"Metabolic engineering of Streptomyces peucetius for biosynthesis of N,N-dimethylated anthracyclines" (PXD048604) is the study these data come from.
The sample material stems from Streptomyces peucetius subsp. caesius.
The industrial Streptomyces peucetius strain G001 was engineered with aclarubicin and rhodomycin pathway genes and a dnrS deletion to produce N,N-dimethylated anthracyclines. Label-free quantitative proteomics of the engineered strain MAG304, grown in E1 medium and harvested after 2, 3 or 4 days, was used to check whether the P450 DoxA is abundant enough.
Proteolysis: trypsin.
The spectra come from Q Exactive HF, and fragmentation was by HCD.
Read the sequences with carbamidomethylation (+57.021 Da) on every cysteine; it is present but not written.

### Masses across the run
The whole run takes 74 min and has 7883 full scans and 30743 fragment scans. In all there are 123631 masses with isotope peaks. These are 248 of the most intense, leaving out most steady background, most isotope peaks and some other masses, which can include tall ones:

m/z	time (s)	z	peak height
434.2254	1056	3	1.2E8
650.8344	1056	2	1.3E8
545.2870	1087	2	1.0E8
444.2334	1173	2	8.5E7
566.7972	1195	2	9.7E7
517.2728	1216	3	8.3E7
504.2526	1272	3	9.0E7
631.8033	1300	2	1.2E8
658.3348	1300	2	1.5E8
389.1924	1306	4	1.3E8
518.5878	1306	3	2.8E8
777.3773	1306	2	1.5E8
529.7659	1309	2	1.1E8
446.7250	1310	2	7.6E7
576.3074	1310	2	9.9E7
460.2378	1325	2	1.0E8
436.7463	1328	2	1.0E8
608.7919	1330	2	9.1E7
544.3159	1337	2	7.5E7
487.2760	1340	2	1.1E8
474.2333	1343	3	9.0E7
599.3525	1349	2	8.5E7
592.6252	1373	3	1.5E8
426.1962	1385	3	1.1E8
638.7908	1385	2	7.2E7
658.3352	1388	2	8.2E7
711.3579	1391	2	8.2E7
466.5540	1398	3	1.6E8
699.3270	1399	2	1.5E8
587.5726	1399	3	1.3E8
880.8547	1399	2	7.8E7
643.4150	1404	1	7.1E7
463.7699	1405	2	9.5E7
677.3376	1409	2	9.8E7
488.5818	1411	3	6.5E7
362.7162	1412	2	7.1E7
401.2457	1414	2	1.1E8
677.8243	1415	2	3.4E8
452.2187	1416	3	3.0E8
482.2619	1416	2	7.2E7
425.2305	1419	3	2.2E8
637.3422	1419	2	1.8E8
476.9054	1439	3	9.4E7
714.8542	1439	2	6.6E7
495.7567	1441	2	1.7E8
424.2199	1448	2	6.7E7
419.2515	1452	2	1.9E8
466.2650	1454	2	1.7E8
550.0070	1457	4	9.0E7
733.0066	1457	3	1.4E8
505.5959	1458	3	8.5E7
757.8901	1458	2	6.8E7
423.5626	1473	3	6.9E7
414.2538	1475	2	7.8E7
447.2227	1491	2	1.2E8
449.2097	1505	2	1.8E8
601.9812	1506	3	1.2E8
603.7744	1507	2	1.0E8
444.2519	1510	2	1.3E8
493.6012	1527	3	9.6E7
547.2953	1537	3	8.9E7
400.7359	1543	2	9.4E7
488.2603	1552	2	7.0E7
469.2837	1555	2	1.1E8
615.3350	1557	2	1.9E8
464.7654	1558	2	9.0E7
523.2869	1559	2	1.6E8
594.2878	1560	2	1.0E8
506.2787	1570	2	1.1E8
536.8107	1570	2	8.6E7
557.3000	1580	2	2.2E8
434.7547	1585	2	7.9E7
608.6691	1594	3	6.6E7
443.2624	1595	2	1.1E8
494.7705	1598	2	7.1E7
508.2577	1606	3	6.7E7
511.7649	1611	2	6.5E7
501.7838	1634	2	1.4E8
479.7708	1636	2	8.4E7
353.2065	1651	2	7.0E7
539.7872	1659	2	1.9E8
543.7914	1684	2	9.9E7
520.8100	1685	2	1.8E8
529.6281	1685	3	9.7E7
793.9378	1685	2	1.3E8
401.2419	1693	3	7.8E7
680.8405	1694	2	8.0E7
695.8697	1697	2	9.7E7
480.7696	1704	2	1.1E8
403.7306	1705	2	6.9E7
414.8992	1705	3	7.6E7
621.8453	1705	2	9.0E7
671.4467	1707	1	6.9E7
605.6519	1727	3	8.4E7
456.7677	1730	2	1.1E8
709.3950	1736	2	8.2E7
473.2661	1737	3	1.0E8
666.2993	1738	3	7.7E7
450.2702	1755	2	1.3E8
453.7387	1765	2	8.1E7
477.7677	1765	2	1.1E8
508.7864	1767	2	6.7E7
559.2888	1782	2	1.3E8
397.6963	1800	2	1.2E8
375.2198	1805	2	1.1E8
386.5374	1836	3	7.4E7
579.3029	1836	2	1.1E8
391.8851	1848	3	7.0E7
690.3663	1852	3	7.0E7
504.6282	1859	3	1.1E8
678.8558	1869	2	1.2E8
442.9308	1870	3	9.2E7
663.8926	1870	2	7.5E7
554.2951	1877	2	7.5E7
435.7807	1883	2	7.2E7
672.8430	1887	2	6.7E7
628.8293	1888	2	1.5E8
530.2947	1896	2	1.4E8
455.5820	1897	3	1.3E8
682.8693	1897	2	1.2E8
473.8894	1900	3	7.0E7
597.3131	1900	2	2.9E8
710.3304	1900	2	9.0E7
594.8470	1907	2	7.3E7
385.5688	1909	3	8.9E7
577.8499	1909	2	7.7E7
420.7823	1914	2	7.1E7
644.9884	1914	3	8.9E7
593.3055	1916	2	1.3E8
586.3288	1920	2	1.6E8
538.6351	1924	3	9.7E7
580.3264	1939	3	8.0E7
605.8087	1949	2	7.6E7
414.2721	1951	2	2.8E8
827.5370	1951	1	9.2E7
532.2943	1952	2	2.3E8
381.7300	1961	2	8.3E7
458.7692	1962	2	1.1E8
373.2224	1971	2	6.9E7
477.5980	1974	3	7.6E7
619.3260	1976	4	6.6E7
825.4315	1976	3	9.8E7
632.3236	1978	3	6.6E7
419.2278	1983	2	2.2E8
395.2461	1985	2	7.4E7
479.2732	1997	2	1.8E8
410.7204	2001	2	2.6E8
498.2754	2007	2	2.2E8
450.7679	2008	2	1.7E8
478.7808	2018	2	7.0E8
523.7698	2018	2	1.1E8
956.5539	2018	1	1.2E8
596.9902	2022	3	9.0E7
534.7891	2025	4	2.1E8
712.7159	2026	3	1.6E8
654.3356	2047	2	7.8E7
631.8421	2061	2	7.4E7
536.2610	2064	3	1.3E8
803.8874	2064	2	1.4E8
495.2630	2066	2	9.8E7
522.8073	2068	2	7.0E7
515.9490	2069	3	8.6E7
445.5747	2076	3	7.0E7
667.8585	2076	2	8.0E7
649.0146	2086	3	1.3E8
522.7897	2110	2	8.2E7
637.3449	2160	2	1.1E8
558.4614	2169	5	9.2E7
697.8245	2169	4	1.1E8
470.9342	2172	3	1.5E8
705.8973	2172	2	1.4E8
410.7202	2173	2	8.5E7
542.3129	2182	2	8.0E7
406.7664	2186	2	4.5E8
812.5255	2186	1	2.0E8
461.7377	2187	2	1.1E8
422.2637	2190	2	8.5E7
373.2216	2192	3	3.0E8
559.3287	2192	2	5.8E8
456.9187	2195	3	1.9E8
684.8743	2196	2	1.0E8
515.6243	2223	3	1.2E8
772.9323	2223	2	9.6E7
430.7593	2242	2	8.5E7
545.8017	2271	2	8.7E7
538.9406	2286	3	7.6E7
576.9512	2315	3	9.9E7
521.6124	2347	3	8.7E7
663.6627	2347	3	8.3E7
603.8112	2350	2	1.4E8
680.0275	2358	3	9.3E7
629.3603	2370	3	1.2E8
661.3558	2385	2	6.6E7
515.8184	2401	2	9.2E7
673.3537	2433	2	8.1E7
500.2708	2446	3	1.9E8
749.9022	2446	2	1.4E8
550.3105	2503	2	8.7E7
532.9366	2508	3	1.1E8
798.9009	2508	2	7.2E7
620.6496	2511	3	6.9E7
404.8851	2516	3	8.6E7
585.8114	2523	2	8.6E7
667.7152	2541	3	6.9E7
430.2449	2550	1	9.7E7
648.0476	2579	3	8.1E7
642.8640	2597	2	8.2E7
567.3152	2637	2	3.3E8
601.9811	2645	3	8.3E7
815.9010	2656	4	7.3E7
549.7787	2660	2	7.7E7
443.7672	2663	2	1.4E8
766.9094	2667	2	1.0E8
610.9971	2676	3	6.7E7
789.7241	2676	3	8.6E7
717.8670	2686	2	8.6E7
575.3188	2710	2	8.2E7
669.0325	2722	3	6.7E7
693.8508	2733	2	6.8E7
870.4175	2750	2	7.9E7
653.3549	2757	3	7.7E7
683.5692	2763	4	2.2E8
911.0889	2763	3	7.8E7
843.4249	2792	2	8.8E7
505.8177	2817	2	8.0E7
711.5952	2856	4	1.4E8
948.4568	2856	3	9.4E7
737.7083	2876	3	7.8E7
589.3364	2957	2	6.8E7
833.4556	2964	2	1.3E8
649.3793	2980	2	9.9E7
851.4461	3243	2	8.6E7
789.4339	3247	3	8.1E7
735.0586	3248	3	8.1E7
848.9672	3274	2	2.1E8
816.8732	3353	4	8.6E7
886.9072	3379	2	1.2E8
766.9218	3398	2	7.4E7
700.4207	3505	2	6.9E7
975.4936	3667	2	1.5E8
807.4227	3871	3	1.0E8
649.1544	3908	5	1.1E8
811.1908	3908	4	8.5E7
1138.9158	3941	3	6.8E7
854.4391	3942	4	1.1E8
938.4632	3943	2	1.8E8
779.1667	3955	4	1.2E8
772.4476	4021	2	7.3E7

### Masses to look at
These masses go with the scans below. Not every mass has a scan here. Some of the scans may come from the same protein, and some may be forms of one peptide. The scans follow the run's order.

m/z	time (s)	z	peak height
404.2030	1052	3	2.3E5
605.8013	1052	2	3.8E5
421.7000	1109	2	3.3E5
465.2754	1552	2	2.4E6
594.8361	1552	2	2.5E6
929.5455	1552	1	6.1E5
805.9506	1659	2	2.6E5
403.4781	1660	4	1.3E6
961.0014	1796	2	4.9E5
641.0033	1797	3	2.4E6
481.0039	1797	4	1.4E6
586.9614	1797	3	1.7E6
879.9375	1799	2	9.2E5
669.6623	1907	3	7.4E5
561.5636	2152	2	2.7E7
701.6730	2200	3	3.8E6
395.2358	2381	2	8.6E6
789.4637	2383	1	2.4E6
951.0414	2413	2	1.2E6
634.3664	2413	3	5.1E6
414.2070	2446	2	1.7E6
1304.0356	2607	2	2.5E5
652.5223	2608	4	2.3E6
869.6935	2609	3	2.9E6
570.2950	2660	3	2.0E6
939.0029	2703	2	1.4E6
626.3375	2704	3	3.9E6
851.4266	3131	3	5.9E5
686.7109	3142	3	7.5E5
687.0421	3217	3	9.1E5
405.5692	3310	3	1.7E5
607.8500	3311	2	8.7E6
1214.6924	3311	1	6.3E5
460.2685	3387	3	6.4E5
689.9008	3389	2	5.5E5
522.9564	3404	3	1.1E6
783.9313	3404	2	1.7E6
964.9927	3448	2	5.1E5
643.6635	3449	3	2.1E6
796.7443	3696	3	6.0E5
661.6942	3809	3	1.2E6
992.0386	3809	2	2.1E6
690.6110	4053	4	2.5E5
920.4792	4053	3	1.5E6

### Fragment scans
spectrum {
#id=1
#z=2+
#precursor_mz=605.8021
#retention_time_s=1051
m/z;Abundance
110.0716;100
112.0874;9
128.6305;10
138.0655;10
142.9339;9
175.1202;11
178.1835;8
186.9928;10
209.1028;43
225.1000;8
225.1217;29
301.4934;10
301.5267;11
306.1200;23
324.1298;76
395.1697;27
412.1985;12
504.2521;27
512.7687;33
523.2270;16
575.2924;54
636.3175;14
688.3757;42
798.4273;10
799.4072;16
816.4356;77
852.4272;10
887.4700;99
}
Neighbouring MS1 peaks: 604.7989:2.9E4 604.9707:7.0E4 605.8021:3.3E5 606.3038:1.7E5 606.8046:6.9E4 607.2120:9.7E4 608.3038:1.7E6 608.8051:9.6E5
Assigned peaks: y1 = 175.12; y6 = 504.25; y7 = 575.29; y8 = 688.38; y9 = 816.44; y10 = 887.47; y11^2 = 512.77; b3 = 324.13; b4 = 395.17; b5 = 523.23; b6 = 636.32; y9-18 = 798.43; y9-17 = 799.41; b3-18 = 306.12; int. AH = 209.10; imm. H = 110.07; imm. R-17 = 112.09
Matches:
1. DAHAQIASGAGGR: 0.99

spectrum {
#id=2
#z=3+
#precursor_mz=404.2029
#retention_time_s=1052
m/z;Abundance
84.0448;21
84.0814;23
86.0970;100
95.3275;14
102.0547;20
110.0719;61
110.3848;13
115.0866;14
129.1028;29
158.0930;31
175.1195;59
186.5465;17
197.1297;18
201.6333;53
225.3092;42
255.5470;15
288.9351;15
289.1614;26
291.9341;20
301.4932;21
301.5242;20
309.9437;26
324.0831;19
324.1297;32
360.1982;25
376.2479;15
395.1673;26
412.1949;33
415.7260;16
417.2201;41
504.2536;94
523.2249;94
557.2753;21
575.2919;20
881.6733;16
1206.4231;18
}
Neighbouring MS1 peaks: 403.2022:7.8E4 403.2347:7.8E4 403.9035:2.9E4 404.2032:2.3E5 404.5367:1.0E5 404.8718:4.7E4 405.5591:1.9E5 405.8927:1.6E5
Same neutral mass as scan 1, at another charge and at about the same time. Recurring here: scan 1's b3, b4, b5, y1, y6 and y7.
Assigned peaks: y1 = 175.12; y3 = 289.16; y4 = 360.20; y5 = 417.22; y6 = 504.25; y7 = 575.29; b3 = 324.13; b4 = 395.17; b5 = 523.22; y1-17 = 158.09; y7-18 = 557.28; imm. Q-17 = 84.04; imm. L/I = 86.10; imm. H = 110.07
Matches:
1. DAHAQIASGAGGR: 0.99

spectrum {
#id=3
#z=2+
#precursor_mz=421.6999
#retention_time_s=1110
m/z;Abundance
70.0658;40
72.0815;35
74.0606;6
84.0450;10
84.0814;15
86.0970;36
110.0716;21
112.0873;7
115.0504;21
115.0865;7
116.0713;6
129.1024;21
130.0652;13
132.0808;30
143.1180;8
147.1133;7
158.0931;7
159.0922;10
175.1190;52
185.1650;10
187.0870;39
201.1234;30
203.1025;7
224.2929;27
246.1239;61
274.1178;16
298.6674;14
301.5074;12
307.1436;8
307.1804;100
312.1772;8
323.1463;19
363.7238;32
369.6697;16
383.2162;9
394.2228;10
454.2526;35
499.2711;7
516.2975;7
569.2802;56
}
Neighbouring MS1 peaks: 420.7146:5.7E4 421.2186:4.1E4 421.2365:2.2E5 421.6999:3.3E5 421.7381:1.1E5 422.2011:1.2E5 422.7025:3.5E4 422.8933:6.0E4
Assigned peaks: y1 = 175.12; y2 = 312.18; y3 = 383.22; y4 = 454.25; y5 = 569.28; b2 = 274.12; y1-17 = 158.09; y6-17^2 = 369.67; a2 = 246.12; imm. H = 110.07; imm. R-17 = 112.09; imm. W = 159.09
Matches:
1. SWDAAHR: 0.99

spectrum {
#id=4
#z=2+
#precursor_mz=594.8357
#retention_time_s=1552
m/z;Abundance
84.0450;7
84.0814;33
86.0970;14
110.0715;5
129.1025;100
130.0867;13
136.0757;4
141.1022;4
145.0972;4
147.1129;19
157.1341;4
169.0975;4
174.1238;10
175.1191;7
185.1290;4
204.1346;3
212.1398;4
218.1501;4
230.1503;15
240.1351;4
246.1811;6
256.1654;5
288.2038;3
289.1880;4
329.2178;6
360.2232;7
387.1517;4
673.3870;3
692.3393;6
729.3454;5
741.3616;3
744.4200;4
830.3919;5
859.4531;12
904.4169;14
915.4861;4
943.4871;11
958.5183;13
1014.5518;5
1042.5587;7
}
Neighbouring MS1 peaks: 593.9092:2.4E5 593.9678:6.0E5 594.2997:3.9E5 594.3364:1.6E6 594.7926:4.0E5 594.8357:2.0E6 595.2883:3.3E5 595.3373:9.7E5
Assigned peaks: y1 = 147.11; y2 = 246.18; b7 = 729.35; b8 = 830.39; b9 = 943.49; b10 = 1042.56; y1-18 = 129.10; y1-17 = 130.09; a2 = 145.10; a9 = 915.49; a10 = 1014.55; imm. E-18 = 84.05; imm. K-17 = 84.08; imm. L/I = 86.10
Matches:
1. TAGERVDTLVK: 0.90

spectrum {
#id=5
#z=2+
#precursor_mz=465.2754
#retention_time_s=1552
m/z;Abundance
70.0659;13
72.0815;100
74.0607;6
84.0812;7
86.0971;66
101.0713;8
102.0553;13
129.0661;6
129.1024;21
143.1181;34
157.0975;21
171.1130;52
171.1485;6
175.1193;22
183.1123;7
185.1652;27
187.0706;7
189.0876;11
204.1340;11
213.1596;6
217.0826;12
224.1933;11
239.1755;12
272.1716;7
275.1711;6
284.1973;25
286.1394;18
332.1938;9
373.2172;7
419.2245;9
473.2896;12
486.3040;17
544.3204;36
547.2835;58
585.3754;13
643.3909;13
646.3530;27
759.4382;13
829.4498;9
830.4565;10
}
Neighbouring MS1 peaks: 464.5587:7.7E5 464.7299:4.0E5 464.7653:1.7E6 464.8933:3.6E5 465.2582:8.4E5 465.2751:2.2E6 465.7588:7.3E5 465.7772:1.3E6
Assigned peaks: y2 = 204.13; y3 = 275.17; y4 = 332.19; y5 = 419.22; y7 = 547.28; y8 = 646.35; y9 = 759.44; b2 = 171.11; b3 = 284.20; y1-18 = 129.10; a2 = 143.12; int. GA-28 = 101.07; int. GA = 129.07; int. VG = 157.10; int. LV-28 = 185.17; int. LV = 213.16; imm. V = 72.08; imm. K-17 = 84.08; imm. L/I = 86.10
Matches:
1. VALVGASGAGK: 0.99
From: ABC transporter ATP-binding protein/permease (OGH68_30840, A0ABY6IEK2)

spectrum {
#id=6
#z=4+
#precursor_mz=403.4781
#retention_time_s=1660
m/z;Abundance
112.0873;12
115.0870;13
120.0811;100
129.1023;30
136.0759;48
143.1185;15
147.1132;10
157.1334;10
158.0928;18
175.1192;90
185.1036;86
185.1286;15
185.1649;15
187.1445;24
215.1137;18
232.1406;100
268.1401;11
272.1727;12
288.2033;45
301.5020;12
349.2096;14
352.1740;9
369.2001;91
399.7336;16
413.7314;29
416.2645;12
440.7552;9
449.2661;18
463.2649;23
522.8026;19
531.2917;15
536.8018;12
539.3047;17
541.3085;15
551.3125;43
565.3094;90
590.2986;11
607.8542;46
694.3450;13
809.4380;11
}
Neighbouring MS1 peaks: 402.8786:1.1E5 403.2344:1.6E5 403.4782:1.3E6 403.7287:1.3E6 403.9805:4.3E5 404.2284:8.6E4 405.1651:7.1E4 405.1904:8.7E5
Assigned peaks: y1 = 175.12; y2 = 232.14; y3 = 369.20; y3^2 = 185.10; y5 = 539.30; b5 = 541.31; b6^2 = 349.21; b7^2 = 413.73; b8^2 = 463.26; b9^2 = 536.80; b10^2 = 565.31; y1-17 = 158.09; y2-17 = 215.11; y3-17 = 352.17; a2 = 185.16; imm. R-17 = 112.09; imm. F = 120.08
Matches:
1. LVRGDREVFGIHGR: 0.99
From: PhoH family protein (OGH68_23550, A0ABY6IBA5)

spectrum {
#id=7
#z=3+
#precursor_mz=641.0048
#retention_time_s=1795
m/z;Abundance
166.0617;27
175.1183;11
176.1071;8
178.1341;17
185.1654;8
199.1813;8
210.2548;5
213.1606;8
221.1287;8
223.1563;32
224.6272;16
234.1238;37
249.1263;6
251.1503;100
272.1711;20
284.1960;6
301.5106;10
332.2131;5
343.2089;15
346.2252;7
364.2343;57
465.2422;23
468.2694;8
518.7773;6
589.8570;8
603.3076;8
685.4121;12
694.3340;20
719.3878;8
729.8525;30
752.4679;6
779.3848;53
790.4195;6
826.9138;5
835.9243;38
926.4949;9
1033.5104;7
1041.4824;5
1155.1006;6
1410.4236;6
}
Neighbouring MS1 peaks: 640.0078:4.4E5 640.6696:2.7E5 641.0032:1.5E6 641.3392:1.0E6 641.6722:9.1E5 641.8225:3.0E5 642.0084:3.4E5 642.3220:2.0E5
Assigned peaks: y1 = 175.12; y2 = 272.17; y6 = 685.41; y6^2 = 343.21; y8^2 = 465.24; y14^2 = 694.33; y15^2 = 729.85; y16^2 = 779.38; y17^2 = 835.92; y18^3 = 603.31; b2 = 251.15; b3 = 364.23; y4-17 = 468.27; y17-18^2 = 826.91; b3-18 = 346.23; a2 = 223.16; int. LV-28 = 185.17; int. LV = 213.16; int. LVA = 284.20
Matches:
1. LHLVAASGAGDEDTVGRPR: 0.90

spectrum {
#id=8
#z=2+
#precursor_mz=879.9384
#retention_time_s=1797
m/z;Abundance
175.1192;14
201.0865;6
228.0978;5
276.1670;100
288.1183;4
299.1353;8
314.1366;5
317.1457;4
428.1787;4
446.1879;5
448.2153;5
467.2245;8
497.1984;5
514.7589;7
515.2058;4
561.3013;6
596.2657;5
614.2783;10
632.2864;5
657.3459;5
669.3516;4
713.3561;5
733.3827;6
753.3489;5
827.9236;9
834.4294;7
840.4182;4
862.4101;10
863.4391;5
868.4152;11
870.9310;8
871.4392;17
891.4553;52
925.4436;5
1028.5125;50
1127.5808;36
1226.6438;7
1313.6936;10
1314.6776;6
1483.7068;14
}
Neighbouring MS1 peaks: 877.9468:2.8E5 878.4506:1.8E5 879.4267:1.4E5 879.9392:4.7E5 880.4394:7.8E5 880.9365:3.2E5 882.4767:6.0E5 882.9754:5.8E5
Assigned peaks: y1 = 175.12; y2 = 276.17; y4 = 448.22; y5 = 561.30; y7 = 733.38; y8 = 834.43; y9 = 891.46; y10 = 1028.51; y10^2 = 514.76; y11 = 1127.58; y12 = 1226.64; y13 = 1313.69; y13^2 = 657.35; b4 = 317.15; b5 = 446.19; b7 = 632.29; b9 = 868.42; b10 = 925.44; b16 = 1483.71; b3-18 = 228.10; b4-18 = 299.14; b5-18 = 428.18; b6-18 = 515.21; b7-18 = 614.28; b8-18 = 713.36; a9 = 840.42; parent-18^2 = 870.93; int. AE = 201.09; int. SAE = 288.12
Matches:
1. TGSAESVVHGTATLGDTR: 0.99

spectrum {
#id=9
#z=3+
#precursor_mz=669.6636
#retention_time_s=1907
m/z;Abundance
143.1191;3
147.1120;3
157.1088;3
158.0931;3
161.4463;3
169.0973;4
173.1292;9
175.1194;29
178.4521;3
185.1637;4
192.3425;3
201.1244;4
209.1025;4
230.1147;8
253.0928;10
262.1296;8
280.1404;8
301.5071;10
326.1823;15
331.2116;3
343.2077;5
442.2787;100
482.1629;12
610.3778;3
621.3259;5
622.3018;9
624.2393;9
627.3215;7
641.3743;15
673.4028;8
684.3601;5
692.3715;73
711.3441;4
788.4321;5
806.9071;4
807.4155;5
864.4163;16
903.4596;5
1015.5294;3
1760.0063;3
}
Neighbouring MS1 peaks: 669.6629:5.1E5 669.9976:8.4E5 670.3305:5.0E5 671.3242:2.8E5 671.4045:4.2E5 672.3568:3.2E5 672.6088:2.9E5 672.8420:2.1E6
Assigned peaks: y1 = 175.12; y6 = 673.40; y7 = 788.43; y8 = 903.46; y13^2 = 692.37; y15^2 = 806.91; y16^2 = 864.42; y17^3 = 622.30; b3 = 280.14; b6 = 624.24; y1-18 = 157.11; y1-17 = 158.09; b3-18 = 262.13; int. HDND = 482.16; y15^2 iso1 = 807.42
Matches:
1. AAHDNDPGAVRDDISQGLR: 0.90

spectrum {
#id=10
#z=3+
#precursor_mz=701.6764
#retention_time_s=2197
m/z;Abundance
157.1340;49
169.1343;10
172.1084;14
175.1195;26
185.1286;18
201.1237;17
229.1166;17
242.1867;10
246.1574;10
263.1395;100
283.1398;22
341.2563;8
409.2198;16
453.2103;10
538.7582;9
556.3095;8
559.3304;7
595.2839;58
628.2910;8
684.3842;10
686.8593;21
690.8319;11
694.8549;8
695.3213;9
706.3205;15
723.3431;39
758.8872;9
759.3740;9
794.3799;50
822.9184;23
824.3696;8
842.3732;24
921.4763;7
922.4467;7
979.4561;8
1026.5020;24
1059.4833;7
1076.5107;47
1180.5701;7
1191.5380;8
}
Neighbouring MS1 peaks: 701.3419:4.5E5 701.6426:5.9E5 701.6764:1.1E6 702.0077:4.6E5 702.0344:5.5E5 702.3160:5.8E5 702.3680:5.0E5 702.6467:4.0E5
Assigned peaks: none made
Matches: none found

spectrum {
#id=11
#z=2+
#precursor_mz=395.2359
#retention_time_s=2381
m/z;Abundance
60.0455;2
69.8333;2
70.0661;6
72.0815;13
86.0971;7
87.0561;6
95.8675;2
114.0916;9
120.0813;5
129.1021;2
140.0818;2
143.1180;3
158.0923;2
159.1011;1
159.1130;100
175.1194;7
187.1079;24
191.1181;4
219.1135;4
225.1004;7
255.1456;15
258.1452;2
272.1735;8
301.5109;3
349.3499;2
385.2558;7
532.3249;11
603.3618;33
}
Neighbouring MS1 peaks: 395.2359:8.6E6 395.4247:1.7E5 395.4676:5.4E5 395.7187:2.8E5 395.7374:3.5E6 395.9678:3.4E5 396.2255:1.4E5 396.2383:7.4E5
Assigned peaks: y1 = 175.12; y2 = 272.17; y3 = 385.26; y4 = 532.32; y5 = 603.36; b2 = 187.11; b3 = 258.15; y1-17 = 158.09; y2-17 = 255.15; a1 = 60.05; a2 = 159.11; int. AF-28 = 191.12; int. AF = 219.11; imm. P = 70.07; imm. V = 72.08; imm. L/I = 86.10; imm. F = 120.08
Matches:
1. SVAFLPR: 0.99

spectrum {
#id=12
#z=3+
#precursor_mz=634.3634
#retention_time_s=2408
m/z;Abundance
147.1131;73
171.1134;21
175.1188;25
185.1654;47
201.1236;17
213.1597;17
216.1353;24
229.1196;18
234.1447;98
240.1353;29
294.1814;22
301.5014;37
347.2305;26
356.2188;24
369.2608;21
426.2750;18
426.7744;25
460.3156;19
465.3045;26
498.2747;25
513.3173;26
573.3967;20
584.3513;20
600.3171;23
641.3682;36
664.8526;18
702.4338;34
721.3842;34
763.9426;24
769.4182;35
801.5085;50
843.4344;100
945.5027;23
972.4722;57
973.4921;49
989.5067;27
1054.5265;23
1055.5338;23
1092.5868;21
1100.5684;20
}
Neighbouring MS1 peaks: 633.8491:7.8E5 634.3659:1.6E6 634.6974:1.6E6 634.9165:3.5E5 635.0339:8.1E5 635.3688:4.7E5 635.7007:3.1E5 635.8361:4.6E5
Assigned peaks: y1 = 147.11; y2 = 234.14; y3 = 347.23; y4 = 460.32; y5 = 573.40; y6 = 702.43; y7 = 801.51; y8^2 = 465.30; b3 = 369.26; b4 = 426.28; b5 = 513.32; b6 = 584.35; b7 = 641.37; b9 = 843.43; b10 = 972.47; b11 = 1100.57; b12^2 = 600.32; b13^2 = 664.85; b14^2 = 721.38; y2-18 = 216.14; b15-17^2 = 769.42; int. IG = 171.11; int. VI-28 = 185.17; int. LS = 201.12; int. VI = 213.16; int. VE = 229.12; int. ELL = 356.22
Matches:
1. RVIGSAGSDEKVELLLSK: 0.99

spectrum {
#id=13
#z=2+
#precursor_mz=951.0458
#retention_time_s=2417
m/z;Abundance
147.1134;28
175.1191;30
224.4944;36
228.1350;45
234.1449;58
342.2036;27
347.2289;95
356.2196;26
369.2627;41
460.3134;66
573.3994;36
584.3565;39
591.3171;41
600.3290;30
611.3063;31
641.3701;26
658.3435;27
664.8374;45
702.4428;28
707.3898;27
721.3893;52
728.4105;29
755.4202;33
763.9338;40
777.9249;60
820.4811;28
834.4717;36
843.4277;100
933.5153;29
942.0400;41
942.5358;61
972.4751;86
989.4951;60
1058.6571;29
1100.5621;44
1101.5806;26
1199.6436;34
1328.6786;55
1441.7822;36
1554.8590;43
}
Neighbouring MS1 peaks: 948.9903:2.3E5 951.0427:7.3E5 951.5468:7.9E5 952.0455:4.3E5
The same neutral mass as scan 12, at another charge and at about the same time. Recurring here: scan 12's b13^2, b14^2, y1, y2, y3, y4, y5 and y6.
Assigned peaks: y1 = 147.11; y2 = 234.14; y3 = 347.23; y4 = 460.31; y5 = 573.40; y6 = 702.44; y9 = 1058.66; b3 = 369.26; b6 = 584.36; b7 = 641.37; b8 = 728.41; b9 = 843.43; b10 = 972.48; b11 = 1100.56; b12 = 1199.64; b12^2 = 600.33; b13 = 1328.68; b13^2 = 664.84; b14 = 1441.78; b14^2 = 721.39; b15 = 1554.86; b15^2 = 777.92; b16^2 = 834.47; b12-18^2 = 591.32; parent-18^2 = 942.04; parent-17^2 = 942.54; int. VEL = 342.20; int. ELL = 356.22
Matches:
1. RVIGSAGSDEKVELLLSK: 0.99

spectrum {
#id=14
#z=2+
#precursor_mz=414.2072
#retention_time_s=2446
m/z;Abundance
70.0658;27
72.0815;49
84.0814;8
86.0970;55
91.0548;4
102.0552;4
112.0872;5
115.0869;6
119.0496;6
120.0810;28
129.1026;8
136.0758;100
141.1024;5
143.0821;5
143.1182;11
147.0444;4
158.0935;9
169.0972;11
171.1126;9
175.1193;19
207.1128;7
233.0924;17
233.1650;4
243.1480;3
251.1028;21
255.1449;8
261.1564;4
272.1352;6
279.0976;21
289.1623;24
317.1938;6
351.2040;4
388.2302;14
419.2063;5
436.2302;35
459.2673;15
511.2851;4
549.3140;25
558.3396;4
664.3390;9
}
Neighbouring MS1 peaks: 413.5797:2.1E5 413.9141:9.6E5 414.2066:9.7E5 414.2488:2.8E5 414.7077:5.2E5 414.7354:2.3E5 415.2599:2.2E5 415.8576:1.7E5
Assigned peaks: y1 = 175.12; y3 = 289.16; y4 = 436.23; y5 = 549.31; y6 = 664.34; b2 = 279.10; y1-17 = 158.09; y3-17 = 272.14; y4-17 = 419.21; a2 = 251.10; imm. L/I = 86.10; imm. R-17 = 112.09; imm. F = 120.08; imm. Y = 136.08
Matches:
1. YDLFGGR: 0.99
From: Uncharacterized protein (OGH68_01515, A0ABY6I3D8)

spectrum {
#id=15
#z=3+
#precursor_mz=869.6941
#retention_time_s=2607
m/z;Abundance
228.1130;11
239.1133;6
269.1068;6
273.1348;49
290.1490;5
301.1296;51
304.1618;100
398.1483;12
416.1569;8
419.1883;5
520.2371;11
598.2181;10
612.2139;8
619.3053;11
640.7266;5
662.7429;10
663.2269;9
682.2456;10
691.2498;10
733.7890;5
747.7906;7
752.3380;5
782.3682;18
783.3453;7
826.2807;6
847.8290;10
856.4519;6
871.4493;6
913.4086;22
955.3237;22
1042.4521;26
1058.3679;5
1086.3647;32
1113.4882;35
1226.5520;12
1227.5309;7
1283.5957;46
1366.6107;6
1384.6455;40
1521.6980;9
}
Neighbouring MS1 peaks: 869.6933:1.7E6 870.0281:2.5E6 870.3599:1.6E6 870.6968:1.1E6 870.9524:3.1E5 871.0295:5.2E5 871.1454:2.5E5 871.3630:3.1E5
Assigned peaks: y2 = 304.16; y3 = 419.19; y4 = 520.24; y5 = 619.31; y6 = 782.37; y7 = 913.41; y8 = 1042.45; y9 = 1113.49; y11 = 1283.60; y12 = 1384.65; y13 = 1521.70; b2 = 301.13; b3 = 416.16; b6 = 826.28; b7 = 955.32; b8 = 1086.36; b9^2 = 612.21; b10^2 = 662.74; b11^2 = 691.25; b12^2 = 747.79; b14^2 = 847.83; b3-18 = 398.15; b11-18^2 = 682.25; a2 = 273.13; a8 = 1058.37; int. HT = 239.11; int. MH = 269.11
Matches:
1. HYDCSYEMHTGLAEMYVTDER: 0.99

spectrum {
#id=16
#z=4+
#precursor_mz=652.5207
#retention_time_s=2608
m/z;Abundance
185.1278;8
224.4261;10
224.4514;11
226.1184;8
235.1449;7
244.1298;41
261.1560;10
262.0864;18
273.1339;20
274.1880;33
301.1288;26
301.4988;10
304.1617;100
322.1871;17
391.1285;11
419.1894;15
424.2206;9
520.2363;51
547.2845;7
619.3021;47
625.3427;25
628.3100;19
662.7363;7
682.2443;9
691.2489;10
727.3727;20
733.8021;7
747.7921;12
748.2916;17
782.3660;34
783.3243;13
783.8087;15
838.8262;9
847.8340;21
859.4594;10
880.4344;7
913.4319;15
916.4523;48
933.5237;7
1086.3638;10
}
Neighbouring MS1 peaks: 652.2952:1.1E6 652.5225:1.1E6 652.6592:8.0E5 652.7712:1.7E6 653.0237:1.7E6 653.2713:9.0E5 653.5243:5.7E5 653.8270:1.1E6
The same neutral mass as scan 15, at another charge and at about the same time. Shared peaks include scan 15's b11^2, b12^2, b14^2, y2, y3, y4, y5 and y6.
Assigned peaks: y2 = 304.16; y3 = 419.19; y4 = 520.24; y5 = 619.30; y6 = 782.37; b2 = 301.13; b8 = 1086.36; b10^2 = 662.74; b11^2 = 691.25; b12^2 = 747.79; b14^2 = 847.83; b11-18^2 = 682.24; b14-18^2 = 838.83; a2 = 273.13; int. LA = 185.13; b12^2 iso1 = 748.29
Matches:
1. HYDCSYEMHTGLAEMYVTDER: 0.99

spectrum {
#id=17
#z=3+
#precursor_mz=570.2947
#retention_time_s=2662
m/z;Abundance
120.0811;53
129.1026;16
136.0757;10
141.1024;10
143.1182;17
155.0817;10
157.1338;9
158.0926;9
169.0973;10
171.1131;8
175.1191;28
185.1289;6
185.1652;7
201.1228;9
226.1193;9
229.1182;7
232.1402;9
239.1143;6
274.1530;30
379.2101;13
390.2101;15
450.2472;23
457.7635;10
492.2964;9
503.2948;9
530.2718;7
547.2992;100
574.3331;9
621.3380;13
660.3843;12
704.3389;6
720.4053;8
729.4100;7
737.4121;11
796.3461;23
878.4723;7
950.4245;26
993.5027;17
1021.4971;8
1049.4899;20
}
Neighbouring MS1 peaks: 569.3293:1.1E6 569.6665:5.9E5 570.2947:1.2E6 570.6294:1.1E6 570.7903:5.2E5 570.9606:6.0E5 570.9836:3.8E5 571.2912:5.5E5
Assigned peaks: y1 = 175.12; y3 = 379.21; y4 = 450.25; y5 = 547.30; y5^2 = 274.15; y6 = 660.38; b2 = 229.12; b7 = 796.35; b9 = 950.42; b10 = 1049.49; y1-17 = 158.09; y5-17 = 530.27; a2 = 201.12; a10 = 1021.50; int. PA-28 = 141.10; int. PG = 155.08; int. PA = 169.10; int. PAG = 226.12; imm. F = 120.08
Matches:
1. VELN[+0.9840]HSDPGVLPAGFR: 0.90
From: PhoH family protein (OGH68_23550, A0ABY6IBA5)

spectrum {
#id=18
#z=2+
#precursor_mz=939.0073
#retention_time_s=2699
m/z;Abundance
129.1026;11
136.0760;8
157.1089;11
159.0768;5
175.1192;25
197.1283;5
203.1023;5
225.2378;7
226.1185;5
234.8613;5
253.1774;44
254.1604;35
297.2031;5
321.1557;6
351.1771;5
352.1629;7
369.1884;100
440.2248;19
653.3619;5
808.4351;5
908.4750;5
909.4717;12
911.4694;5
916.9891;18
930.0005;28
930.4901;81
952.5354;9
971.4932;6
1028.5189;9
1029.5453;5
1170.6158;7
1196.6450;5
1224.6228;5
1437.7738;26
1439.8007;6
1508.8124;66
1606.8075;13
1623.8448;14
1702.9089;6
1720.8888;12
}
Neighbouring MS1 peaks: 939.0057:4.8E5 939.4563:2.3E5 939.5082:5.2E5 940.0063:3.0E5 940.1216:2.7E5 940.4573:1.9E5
Assigned peaks: y1 = 175.12; y5 = 653.36; y10 = 1170.62; y13 = 1437.77; y14 = 1508.81; y15 = 1623.84; y16 = 1720.89; b2 = 254.16; b3 = 369.19; b4 = 440.22; b8 = 808.44; b9 = 971.49; b10 = 1028.52; y1-18 = 157.11; y2-17 = 321.16; y15-17 = 1606.81; b3-18 = 351.18; b3-17 = 352.16; parent-18^2 = 930.00; parent-17^2 = 930.49; int. PV = 197.13; imm. Y = 136.08
Matches:
1. RPDAPAVTYGPVTLTYR: 0.90

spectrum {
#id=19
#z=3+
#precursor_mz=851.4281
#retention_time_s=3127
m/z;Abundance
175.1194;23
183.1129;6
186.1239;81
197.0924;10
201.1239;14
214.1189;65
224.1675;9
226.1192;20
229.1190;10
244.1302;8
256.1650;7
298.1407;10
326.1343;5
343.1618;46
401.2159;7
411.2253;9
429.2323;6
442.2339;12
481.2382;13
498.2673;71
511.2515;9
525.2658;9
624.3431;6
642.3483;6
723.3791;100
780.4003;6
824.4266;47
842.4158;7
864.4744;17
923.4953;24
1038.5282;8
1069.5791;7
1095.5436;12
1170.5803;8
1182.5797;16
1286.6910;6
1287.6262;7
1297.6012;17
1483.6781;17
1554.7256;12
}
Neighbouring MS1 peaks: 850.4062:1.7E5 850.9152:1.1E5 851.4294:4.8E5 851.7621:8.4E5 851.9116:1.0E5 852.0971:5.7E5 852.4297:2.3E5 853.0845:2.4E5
Assigned peaks: y1 = 175.12; y3 = 401.22; y4 = 498.27; y6 = 723.38; y7 = 824.43; y8 = 923.50; y9 = 1038.53; y10 = 1095.54; y11 = 1182.58; y12 = 1297.60; y13 = 1483.68; y14 = 1554.73; b2 = 214.12; b3 = 343.16; b4 = 442.23; b6 = 642.35; b10 = 1069.58; y4-17 = 481.24; b2-17 = 197.09; b3-17 = 326.13; b5-18 = 511.25; b6-18 = 624.34; a2 = 186.12; int. SI-18 = 183.11; int. SI = 201.12; int. PQ = 226.12; int. VE = 229.12; int. DK = 244.13; int. EVSI = 429.23
Matches:
1. NVEVSIIDKAWDSGDVTPQPPER: 0.99

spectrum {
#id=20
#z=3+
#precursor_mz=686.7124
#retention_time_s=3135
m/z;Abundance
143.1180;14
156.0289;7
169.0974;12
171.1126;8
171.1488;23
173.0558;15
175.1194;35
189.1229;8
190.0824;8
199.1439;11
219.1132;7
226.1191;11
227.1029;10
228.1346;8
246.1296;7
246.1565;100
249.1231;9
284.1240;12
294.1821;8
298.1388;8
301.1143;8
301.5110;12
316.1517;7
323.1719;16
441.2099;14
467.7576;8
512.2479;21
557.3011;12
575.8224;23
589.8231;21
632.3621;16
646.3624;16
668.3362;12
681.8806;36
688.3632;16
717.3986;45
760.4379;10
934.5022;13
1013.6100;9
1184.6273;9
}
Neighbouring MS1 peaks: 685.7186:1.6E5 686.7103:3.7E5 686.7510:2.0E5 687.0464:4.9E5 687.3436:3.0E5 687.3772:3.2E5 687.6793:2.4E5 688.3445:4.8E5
Assigned peaks: y2 = 190.08; y5 = 512.25; b2 = 171.11; b8 = 934.50; b8^2 = 467.76; b10^2 = 589.82; b11^2 = 646.36; b12^2 = 681.88; b13^2 = 717.40; y2-17 = 173.06; y3-17 = 301.11; a2 = 143.12; int. PPQ = 323.17
Matches:
1. LGLIERDHPFIAALPPQNG: 0.90
From: Ferredoxin (OGH68_23975, A0ABY6IB53)

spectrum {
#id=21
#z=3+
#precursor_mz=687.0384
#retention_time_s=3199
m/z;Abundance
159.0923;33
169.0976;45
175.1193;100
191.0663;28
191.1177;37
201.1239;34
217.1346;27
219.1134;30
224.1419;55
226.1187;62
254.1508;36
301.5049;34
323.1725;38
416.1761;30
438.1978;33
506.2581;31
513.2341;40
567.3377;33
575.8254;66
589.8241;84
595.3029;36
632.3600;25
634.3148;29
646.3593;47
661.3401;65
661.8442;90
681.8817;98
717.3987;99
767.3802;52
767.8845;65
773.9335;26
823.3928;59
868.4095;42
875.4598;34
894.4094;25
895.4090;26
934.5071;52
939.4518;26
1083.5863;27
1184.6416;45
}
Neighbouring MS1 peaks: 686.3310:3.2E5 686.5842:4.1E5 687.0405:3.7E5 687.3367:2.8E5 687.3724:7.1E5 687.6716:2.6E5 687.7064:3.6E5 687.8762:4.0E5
Against scan 20, the neutral mass is about 0.98 Da heavier. The peaks in common include that scan's b8, b10^2, b11^2, b12^2 and b13^2. Shifted by that mass: that scan's y2 to 191.07, y5 to 513.23.
Assigned peaks: y2 = 191.07; y4 = 416.18; y5 = 513.23; y14^2 = 767.38; b8 = 934.51; b10^2 = 589.82; b11^2 = 646.36; b12^2 = 681.88; b13^2 = 717.40; b14^2 = 773.93; y15-17^2 = 823.39; int. PPQ = 323.17; int. PPQN[+0.9840] = 438.20; y14^2 iso1 = 767.88
Matches:
1. LGLIERDHPFIAALPPQN[+0.9840]G: 0.95
From: Ferredoxin (OGH68_23975, A0ABY6IB53)

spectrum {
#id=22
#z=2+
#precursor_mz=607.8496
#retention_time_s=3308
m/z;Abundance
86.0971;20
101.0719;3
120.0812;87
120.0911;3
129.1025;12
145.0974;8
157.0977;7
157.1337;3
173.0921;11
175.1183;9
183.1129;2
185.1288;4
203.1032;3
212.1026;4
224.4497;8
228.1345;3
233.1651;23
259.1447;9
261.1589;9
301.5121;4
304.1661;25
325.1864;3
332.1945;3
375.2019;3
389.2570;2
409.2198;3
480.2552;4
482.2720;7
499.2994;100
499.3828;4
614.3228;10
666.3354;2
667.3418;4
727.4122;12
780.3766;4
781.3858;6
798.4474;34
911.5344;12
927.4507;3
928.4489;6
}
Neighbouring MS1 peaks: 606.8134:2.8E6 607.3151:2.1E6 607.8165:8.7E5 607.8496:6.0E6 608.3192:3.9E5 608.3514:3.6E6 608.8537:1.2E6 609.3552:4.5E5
Assigned peaks: y1 = 175.12; y4 = 499.30; y5 = 614.32; y6 = 727.41; y7 = 798.45; y8 = 911.53; b2 = 157.10; b3 = 304.17; y4-17 = 482.27; a2 = 129.10; int. IA-28 = 157.13; int. IA = 185.13; int. PN = 212.10; int. NI = 228.13; int. FI-28 = 233.17; int. FI = 261.16; int. PNI = 325.19; int. FIA = 332.19; imm. L/I = 86.10; imm. F = 120.08
Matches:
1. GVFIALDPNIR: 0.99

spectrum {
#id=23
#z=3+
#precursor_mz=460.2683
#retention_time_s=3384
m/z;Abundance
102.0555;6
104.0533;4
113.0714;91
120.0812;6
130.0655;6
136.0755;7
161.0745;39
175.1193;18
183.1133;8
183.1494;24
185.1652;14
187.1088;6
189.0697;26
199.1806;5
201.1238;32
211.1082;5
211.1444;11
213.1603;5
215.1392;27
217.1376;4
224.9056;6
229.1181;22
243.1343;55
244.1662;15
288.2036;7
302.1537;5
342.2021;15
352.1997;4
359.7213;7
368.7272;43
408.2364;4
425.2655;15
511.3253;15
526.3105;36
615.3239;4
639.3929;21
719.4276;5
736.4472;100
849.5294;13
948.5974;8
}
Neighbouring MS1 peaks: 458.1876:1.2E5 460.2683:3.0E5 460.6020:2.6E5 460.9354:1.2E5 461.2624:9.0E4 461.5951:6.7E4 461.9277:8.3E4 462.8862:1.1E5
Assigned peaks: y1 = 175.12; y2 = 288.20; y3 = 425.27; y4 = 526.31; y5 = 639.39; y6 = 736.45; y6^2 = 368.73; y7 = 849.53; y8 = 948.60; b2 = 189.07; b3 = 302.15; y3-17 = 408.24; y6-17 = 719.43; y6-18^2 = 359.72; a2 = 161.07; int. LP-28 = 183.15; int. VL-28 = 185.17; int. EV-28 = 201.12; int. EV-18 = 211.11; int. LP = 211.14; int. VL = 213.16; int. LT = 215.14; int. EV = 229.12; int. LE = 243.13; int. LEV = 342.20; int. LTH = 352.20; imm. E = 102.06; imm. M = 104.05
Matches:
1. GMLEVLPLTHIR: 0.99
From: PhoH family protein (OGH68_23550, A0ABY6IBA5)

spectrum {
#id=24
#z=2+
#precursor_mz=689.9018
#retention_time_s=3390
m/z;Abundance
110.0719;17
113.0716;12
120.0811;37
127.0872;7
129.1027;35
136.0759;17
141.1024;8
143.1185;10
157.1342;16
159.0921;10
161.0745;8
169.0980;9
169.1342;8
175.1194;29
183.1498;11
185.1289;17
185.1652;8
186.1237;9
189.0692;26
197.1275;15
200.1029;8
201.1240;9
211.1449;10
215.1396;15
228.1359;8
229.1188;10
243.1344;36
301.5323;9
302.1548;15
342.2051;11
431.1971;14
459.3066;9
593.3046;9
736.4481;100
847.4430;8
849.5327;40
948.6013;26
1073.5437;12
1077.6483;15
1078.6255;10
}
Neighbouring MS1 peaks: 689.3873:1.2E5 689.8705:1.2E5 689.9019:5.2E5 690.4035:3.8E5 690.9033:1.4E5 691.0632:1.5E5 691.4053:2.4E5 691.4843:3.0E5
Same neutral mass as scan 23, at another charge and at about the same time. Recurring here: that scan's b2, b3, y1, y6, y7 and y8.
Assigned peaks: y1 = 175.12; y6 = 736.45; y7 = 849.53; y8 = 948.60; y9 = 1077.65; b2 = 189.07; b3 = 302.15; b4 = 431.20; a2 = 161.07; int. LP-28 = 183.15; int. LT-18 = 197.13; int. EV-28 = 201.12; int. LP = 211.14; int. LT = 215.14; int. EV = 229.12; int. LE = 243.13; int. LEV = 342.21; imm. H = 110.07
Matches:
1. GMLEVLPLTHIR: 0.99
From: PhoH family protein (OGH68_23550, A0ABY6IBA5)

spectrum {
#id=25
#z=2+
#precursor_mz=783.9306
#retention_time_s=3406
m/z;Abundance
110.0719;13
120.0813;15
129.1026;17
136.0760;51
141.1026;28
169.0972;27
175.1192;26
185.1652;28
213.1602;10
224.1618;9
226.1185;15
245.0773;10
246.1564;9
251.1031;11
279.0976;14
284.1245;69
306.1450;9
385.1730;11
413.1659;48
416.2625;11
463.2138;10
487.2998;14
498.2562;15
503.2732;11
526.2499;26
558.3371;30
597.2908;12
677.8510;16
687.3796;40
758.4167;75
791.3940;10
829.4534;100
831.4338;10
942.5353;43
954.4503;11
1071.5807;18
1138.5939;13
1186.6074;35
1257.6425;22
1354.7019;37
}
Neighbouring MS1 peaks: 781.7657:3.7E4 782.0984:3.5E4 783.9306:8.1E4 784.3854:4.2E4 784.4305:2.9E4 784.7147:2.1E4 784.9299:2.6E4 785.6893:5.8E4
Assigned peaks: y1 = 175.12; y2 = 246.16; y4 = 416.26; y5 = 487.30; y6 = 558.34; y7 = 687.38; y8 = 758.42; y9 = 829.45; y10 = 942.54; y11 = 1071.58; y12 = 1186.61; y13 = 1257.64; y14 = 1354.70; y14^2 = 677.85; b2 = 213.16; a2 = 185.17; int. PA-28 = 141.10; int. PA = 169.10; int. DE = 245.08; int. PAD = 284.12; int. PADE = 413.17; int. PADEL = 526.25; int. PADELA = 597.29
Matches:
1. LVPADELAAEAAAVAR: 0.99

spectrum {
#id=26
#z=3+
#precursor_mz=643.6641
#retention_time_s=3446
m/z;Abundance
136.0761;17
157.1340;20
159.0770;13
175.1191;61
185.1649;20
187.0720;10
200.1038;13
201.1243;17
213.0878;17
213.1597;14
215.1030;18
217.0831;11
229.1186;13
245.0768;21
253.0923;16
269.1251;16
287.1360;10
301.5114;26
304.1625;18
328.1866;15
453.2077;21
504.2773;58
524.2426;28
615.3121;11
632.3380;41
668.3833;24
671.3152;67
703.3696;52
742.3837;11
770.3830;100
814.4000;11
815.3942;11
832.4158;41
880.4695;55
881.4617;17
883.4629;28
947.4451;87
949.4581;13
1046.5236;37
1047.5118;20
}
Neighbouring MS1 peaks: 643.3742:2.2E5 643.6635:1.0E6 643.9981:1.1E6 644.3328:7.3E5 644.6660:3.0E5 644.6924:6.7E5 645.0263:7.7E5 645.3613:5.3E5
Assigned peaks: y1 = 175.12; y2 = 304.16; y4 = 504.28; y5 = 632.34; y6 = 703.37; y7 = 832.42; y8 = 947.45; y9 = 1046.52; b2 = 201.12; b4 = 453.21; b5 = 524.24; b6 = 671.32; b7 = 770.38; b8 = 883.46; y2-17 = 287.14; y5-17 = 615.31; y7-18 = 814.40; y7-17 = 815.39; a7 = 742.38; int. DA-28 = 159.08; int. VI-28 = 185.16; int. DA = 187.07; int. AQ = 200.10; int. VI = 213.16; int. VD = 215.10; int. DE-28 = 217.08; int. DE = 245.08; int. HD = 253.09; int. IVD = 328.19
Matches:
1. SLHDAFVIVDEAQSLER: 0.99
From: PhoH family protein (OGH68_23550, A0ABY6IBA5)

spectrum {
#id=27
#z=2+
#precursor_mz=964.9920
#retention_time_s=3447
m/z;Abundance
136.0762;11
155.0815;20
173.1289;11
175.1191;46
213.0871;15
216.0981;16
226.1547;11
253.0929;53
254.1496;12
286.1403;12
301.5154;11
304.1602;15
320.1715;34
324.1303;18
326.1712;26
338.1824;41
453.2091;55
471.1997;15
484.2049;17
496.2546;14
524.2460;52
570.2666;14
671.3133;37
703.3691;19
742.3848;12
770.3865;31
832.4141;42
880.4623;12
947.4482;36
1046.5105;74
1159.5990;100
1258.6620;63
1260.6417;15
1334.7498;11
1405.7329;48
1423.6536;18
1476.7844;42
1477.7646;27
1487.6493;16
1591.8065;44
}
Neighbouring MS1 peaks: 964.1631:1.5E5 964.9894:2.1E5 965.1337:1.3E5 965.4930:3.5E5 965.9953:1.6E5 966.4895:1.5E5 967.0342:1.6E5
The same neutral mass as scan 26, in a different charge state and at about the same time. Recurring here: scan 26's b6, b7, y1, y2, y6, y7, y8 and y9.
Assigned peaks: y1 = 175.12; y2 = 304.16; y6 = 703.37; y7 = 832.41; y8 = 947.45; y9 = 1046.51; y10 = 1159.60; y11 = 1258.66; y12 = 1405.73; y13 = 1476.78; y14 = 1591.81; b3 = 338.18; b4 = 453.21; b5 = 524.25; b6 = 671.31; b7 = 770.39; b3-18 = 320.17; a2 = 173.13; a5 = 496.25; a7 = 742.38; int. QS = 216.10; int. HD = 253.09; int. HDA = 324.13; int. HDAF = 471.20
Matches:
1. SLHDAFVIVDEAQSLER: 0.99
From: PhoH family protein (OGH68_23550, A0ABY6IBA5)

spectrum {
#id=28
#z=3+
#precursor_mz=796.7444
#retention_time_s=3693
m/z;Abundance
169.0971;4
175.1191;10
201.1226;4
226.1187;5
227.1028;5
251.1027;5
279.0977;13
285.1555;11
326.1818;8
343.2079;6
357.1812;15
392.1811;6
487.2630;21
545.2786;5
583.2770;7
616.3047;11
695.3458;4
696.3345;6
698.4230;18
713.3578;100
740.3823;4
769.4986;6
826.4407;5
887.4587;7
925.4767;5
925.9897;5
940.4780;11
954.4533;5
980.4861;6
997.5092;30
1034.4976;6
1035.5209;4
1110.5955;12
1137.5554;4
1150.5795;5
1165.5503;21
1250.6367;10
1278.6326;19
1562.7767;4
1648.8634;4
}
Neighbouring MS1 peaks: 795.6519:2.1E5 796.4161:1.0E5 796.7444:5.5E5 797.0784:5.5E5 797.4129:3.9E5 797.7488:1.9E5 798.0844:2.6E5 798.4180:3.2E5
Assigned peaks: y1 = 175.12; y3 = 343.21; y5 = 487.26; y6 = 616.30; y7 = 713.36; y7^2 = 357.18; y8 = 826.44; y9 = 940.48; y10 = 997.51; y11 = 1110.60; b2 = 279.10; b3 = 392.18; b10 = 1034.50; b11 = 1165.55; b11^2 = 583.28; b12 = 1278.63; b15 = 1562.78; y3-17 = 326.18; y7-18 = 695.35; y7-17 = 696.33; y10-17 = 980.49; a2 = 251.10; a11 = 1137.56; a12 = 1250.64; int. PA = 169.10; int. GPA = 226.12; int. PE = 227.10; int. IGN = 285.16
Matches:
1. YDLFGGRGPAMIIGNLPEGSPAR: 0.99
From: Uncharacterized protein (OGH68_01515, A0ABY6I3D8)

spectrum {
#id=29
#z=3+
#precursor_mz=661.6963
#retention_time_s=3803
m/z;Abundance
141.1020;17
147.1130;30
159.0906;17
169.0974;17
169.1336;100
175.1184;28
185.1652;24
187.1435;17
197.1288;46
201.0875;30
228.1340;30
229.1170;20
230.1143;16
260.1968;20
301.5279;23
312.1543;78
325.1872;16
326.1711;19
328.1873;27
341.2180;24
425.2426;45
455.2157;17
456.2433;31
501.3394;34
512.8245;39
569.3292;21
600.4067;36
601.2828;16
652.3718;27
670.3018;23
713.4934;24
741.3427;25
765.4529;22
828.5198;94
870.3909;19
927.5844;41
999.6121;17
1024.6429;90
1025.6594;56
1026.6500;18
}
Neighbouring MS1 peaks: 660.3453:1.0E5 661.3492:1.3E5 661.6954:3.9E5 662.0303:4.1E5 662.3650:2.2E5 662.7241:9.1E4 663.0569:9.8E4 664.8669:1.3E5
Assigned peaks: y1 = 147.11; y2 = 260.20; y3^2 = 187.14; y4 = 501.34; y5 = 600.41; y6 = 713.49; y7 = 828.52; y8 = 927.58; y9 = 1024.64; y9^2 = 512.82; b2 = 230.11; b5 = 601.28; b3-18 = 325.19; b3-17 = 326.17; b4-17 = 455.22; b6-18 = 670.30; b7-18 = 741.34; b8-18 = 870.39; int. AP-28 = 141.10; int. AP = 169.10; int. PV-28 = 169.13; int. PV = 197.13; int. AE = 201.09; int. VQ = 228.13; int. DI = 229.12; int. PVD = 312.15; int. VDI = 328.19; int. IVQ = 341.22; int. PVDI = 425.24; int. DIVQ = 456.24
Matches:
1. QTIEESAEAPVDIVQILK: 0.99

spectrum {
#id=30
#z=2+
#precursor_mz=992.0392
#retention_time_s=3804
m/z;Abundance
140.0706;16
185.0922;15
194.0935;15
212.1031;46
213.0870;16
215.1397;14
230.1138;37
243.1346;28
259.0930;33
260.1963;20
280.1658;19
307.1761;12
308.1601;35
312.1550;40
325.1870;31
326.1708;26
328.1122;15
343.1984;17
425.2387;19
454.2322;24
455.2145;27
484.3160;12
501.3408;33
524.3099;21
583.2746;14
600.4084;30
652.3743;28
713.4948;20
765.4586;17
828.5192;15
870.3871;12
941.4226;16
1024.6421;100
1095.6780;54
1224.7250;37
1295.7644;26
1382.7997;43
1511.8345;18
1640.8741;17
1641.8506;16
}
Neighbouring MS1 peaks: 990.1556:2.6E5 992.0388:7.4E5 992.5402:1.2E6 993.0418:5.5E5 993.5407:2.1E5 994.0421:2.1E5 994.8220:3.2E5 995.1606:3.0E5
Same neutral mass as scan 29, in a different charge state and at about the same time. The peaks in common include that scan's b2, y2, y4, y5, y6, y7 and y9.
Assigned peaks: y2 = 260.20; y4 = 501.34; y5 = 600.41; y6 = 713.49; y7 = 828.52; y9 = 1024.64; y10 = 1095.68; y11 = 1224.73; y12 = 1295.76; y13 = 1382.80; y14 = 1511.83; y15 = 1640.87; b2 = 230.11; b3 = 343.20; y4-17 = 484.32; b2-18 = 212.10; b2-17 = 213.09; b3-18 = 325.19; b3-17 = 326.17; b4-18 = 454.23; b4-17 = 455.21; b5-18 = 583.27; b8-18 = 870.39; b9-18 = 941.42; int. TI = 215.14; int. IE = 243.13; int. EE = 259.09; int. PVD = 312.16; int. PVDI = 425.24; int. PVDIV = 524.31
Matches:
1. QTIEESAEAPVDIVQILK: 0.99

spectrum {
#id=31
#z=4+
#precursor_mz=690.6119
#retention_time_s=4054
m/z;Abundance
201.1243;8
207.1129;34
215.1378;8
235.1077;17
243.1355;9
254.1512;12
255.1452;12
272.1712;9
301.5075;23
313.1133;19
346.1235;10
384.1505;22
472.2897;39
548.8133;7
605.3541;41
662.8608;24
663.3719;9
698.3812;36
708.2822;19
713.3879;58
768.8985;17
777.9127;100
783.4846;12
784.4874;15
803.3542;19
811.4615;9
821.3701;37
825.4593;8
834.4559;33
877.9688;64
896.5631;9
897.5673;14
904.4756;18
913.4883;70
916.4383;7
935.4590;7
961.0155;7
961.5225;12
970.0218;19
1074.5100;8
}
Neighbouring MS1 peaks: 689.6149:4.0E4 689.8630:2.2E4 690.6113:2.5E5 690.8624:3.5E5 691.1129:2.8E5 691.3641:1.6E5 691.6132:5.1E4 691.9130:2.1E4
Assigned peaks: y2 = 272.17; y4 = 472.29; y6 = 698.38; y7 = 811.46; y9^2 = 548.81; y10^2 = 605.35; y11^2 = 662.86; y12^2 = 713.39; y13^2 = 777.91; y14^2 = 834.46; y15^2 = 877.97; y16^2 = 913.49; y17^2 = 970.02; b2 = 235.11; b7 = 708.28; b8 = 821.37; y2-17 = 255.15; y13-18^2 = 768.90; y14-18^2 = 825.46; y16-18^2 = 904.48; y17-18^2 = 961.02; y17-17^2 = 961.52; b8-18 = 803.35; b9-18 = 916.44; b11-18 = 1074.51; a2 = 207.11; int. SL = 201.12; int. EL-28 = 215.14; int. EL = 243.14; int. TDE = 346.12
Matches:
1. YAGATDELLASLETDLERLPEISPR: 0.99

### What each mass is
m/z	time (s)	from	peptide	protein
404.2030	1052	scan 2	DAHAQIASGAGGR	-
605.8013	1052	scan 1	DAHAQIASGAGGR	-
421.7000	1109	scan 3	SWDAAHR	-
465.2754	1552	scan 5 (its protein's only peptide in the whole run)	VALVGASGAGK	ABC transporter ATP-binding protein/permease (A0ABY6IEK2) (rests on one peptide)
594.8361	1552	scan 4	TAGERVDTLVK	-
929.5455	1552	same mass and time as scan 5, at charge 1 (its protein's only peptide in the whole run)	VALVGASGAGK	ABC transporter ATP-binding protein/permease (A0ABY6IEK2) (rests on one peptide)
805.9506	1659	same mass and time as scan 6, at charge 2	LVRGDREVFGIHGR	PhoH family protein (A0ABY6IBA5)
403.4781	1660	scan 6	LVRGDREVFGIHGR	PhoH family protein (A0ABY6IBA5)
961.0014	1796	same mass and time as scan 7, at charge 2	LHLVAASGAGDEDTVGRPR	-
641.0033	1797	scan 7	LHLVAASGAGDEDTVGRPR	-
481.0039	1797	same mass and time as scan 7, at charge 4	LHLVAASGAGDEDTVGRPR	-
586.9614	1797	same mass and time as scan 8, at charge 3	TGSAESVVHGTATLGDTR	-
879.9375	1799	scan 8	TGSAESVVHGTATLGDTR	-
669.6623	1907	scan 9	AAHDNDPGAVRDDISQGLR	-
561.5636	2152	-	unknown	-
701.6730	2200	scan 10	unknown	-
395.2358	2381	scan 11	SVAFLPR	-
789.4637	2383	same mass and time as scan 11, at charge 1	SVAFLPR	-
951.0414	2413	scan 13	RVIGSAGSDEKVELLLSK	-
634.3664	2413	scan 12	RVIGSAGSDEKVELLLSK	-
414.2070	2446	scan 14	YDLFGGR	Uncharacterized protein (A0ABY6I3D8)
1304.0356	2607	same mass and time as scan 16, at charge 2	HYDCSYEMHTGLAEMYVTDER	-
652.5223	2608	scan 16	HYDCSYEMHTGLAEMYVTDER	-
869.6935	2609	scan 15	HYDCSYEMHTGLAEMYVTDER	-
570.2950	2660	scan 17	VELN[+0.9840]HSDPGVLPAGFR	PhoH family protein (A0ABY6IBA5)
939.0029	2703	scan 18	RPDAPAVTYGPVTLTYR	-
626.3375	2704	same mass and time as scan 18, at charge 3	RPDAPAVTYGPVTLTYR	-
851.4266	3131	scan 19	NVEVSIIDKAWDSGDVTPQPPER	-
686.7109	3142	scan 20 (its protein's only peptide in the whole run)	LGLIERDHPFIAALPPQNG	Ferredoxin (A0ABY6IB53) (rests on one peptide)
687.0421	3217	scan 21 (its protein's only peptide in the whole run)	LGLIERDHPFIAALPPQN[+0.9840]G	Ferredoxin (A0ABY6IB53) (rests on one peptide)
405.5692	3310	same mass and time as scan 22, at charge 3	GVFIALDPNIR	-
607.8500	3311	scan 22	GVFIALDPNIR	-
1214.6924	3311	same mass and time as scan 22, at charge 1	GVFIALDPNIR	-
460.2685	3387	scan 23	GMLEVLPLTHIR	PhoH family protein (A0ABY6IBA5)
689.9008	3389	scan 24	GMLEVLPLTHIR	PhoH family protein (A0ABY6IBA5)
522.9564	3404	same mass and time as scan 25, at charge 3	LVPADELAAEAAAVAR	-
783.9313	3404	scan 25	LVPADELAAEAAAVAR	-
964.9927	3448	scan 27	SLHDAFVIVDEAQSLER	PhoH family protein (A0ABY6IBA5)
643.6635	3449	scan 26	SLHDAFVIVDEAQSLER	PhoH family protein (A0ABY6IBA5)
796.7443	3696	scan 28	YDLFGGRGPAMIIGNLPEGSPAR	Uncharacterized protein (A0ABY6I3D8)
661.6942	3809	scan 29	QTIEESAEAPVDIVQILK	-
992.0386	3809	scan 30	QTIEESAEAPVDIVQILK	-
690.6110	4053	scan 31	YAGATDELLASLETDLERLPEISPR	-
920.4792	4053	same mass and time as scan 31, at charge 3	YAGATDELLASLETDLERLPEISPR	-

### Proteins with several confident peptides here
- Scans 6, 17, 23, 24, 26 and 27: 4 peptides of PhoH family protein (OGH68_23550, A0ABY6IBA5). These scans cover residues 92-107, 220-233, 335-346 and 349-365 of its 440 residues.
- Scans 14 and 28: 2 peptides of Uncharacterized protein (OGH68_01515, A0ABY6I3D8). These scans cover residues 50-72 of its 166 residues.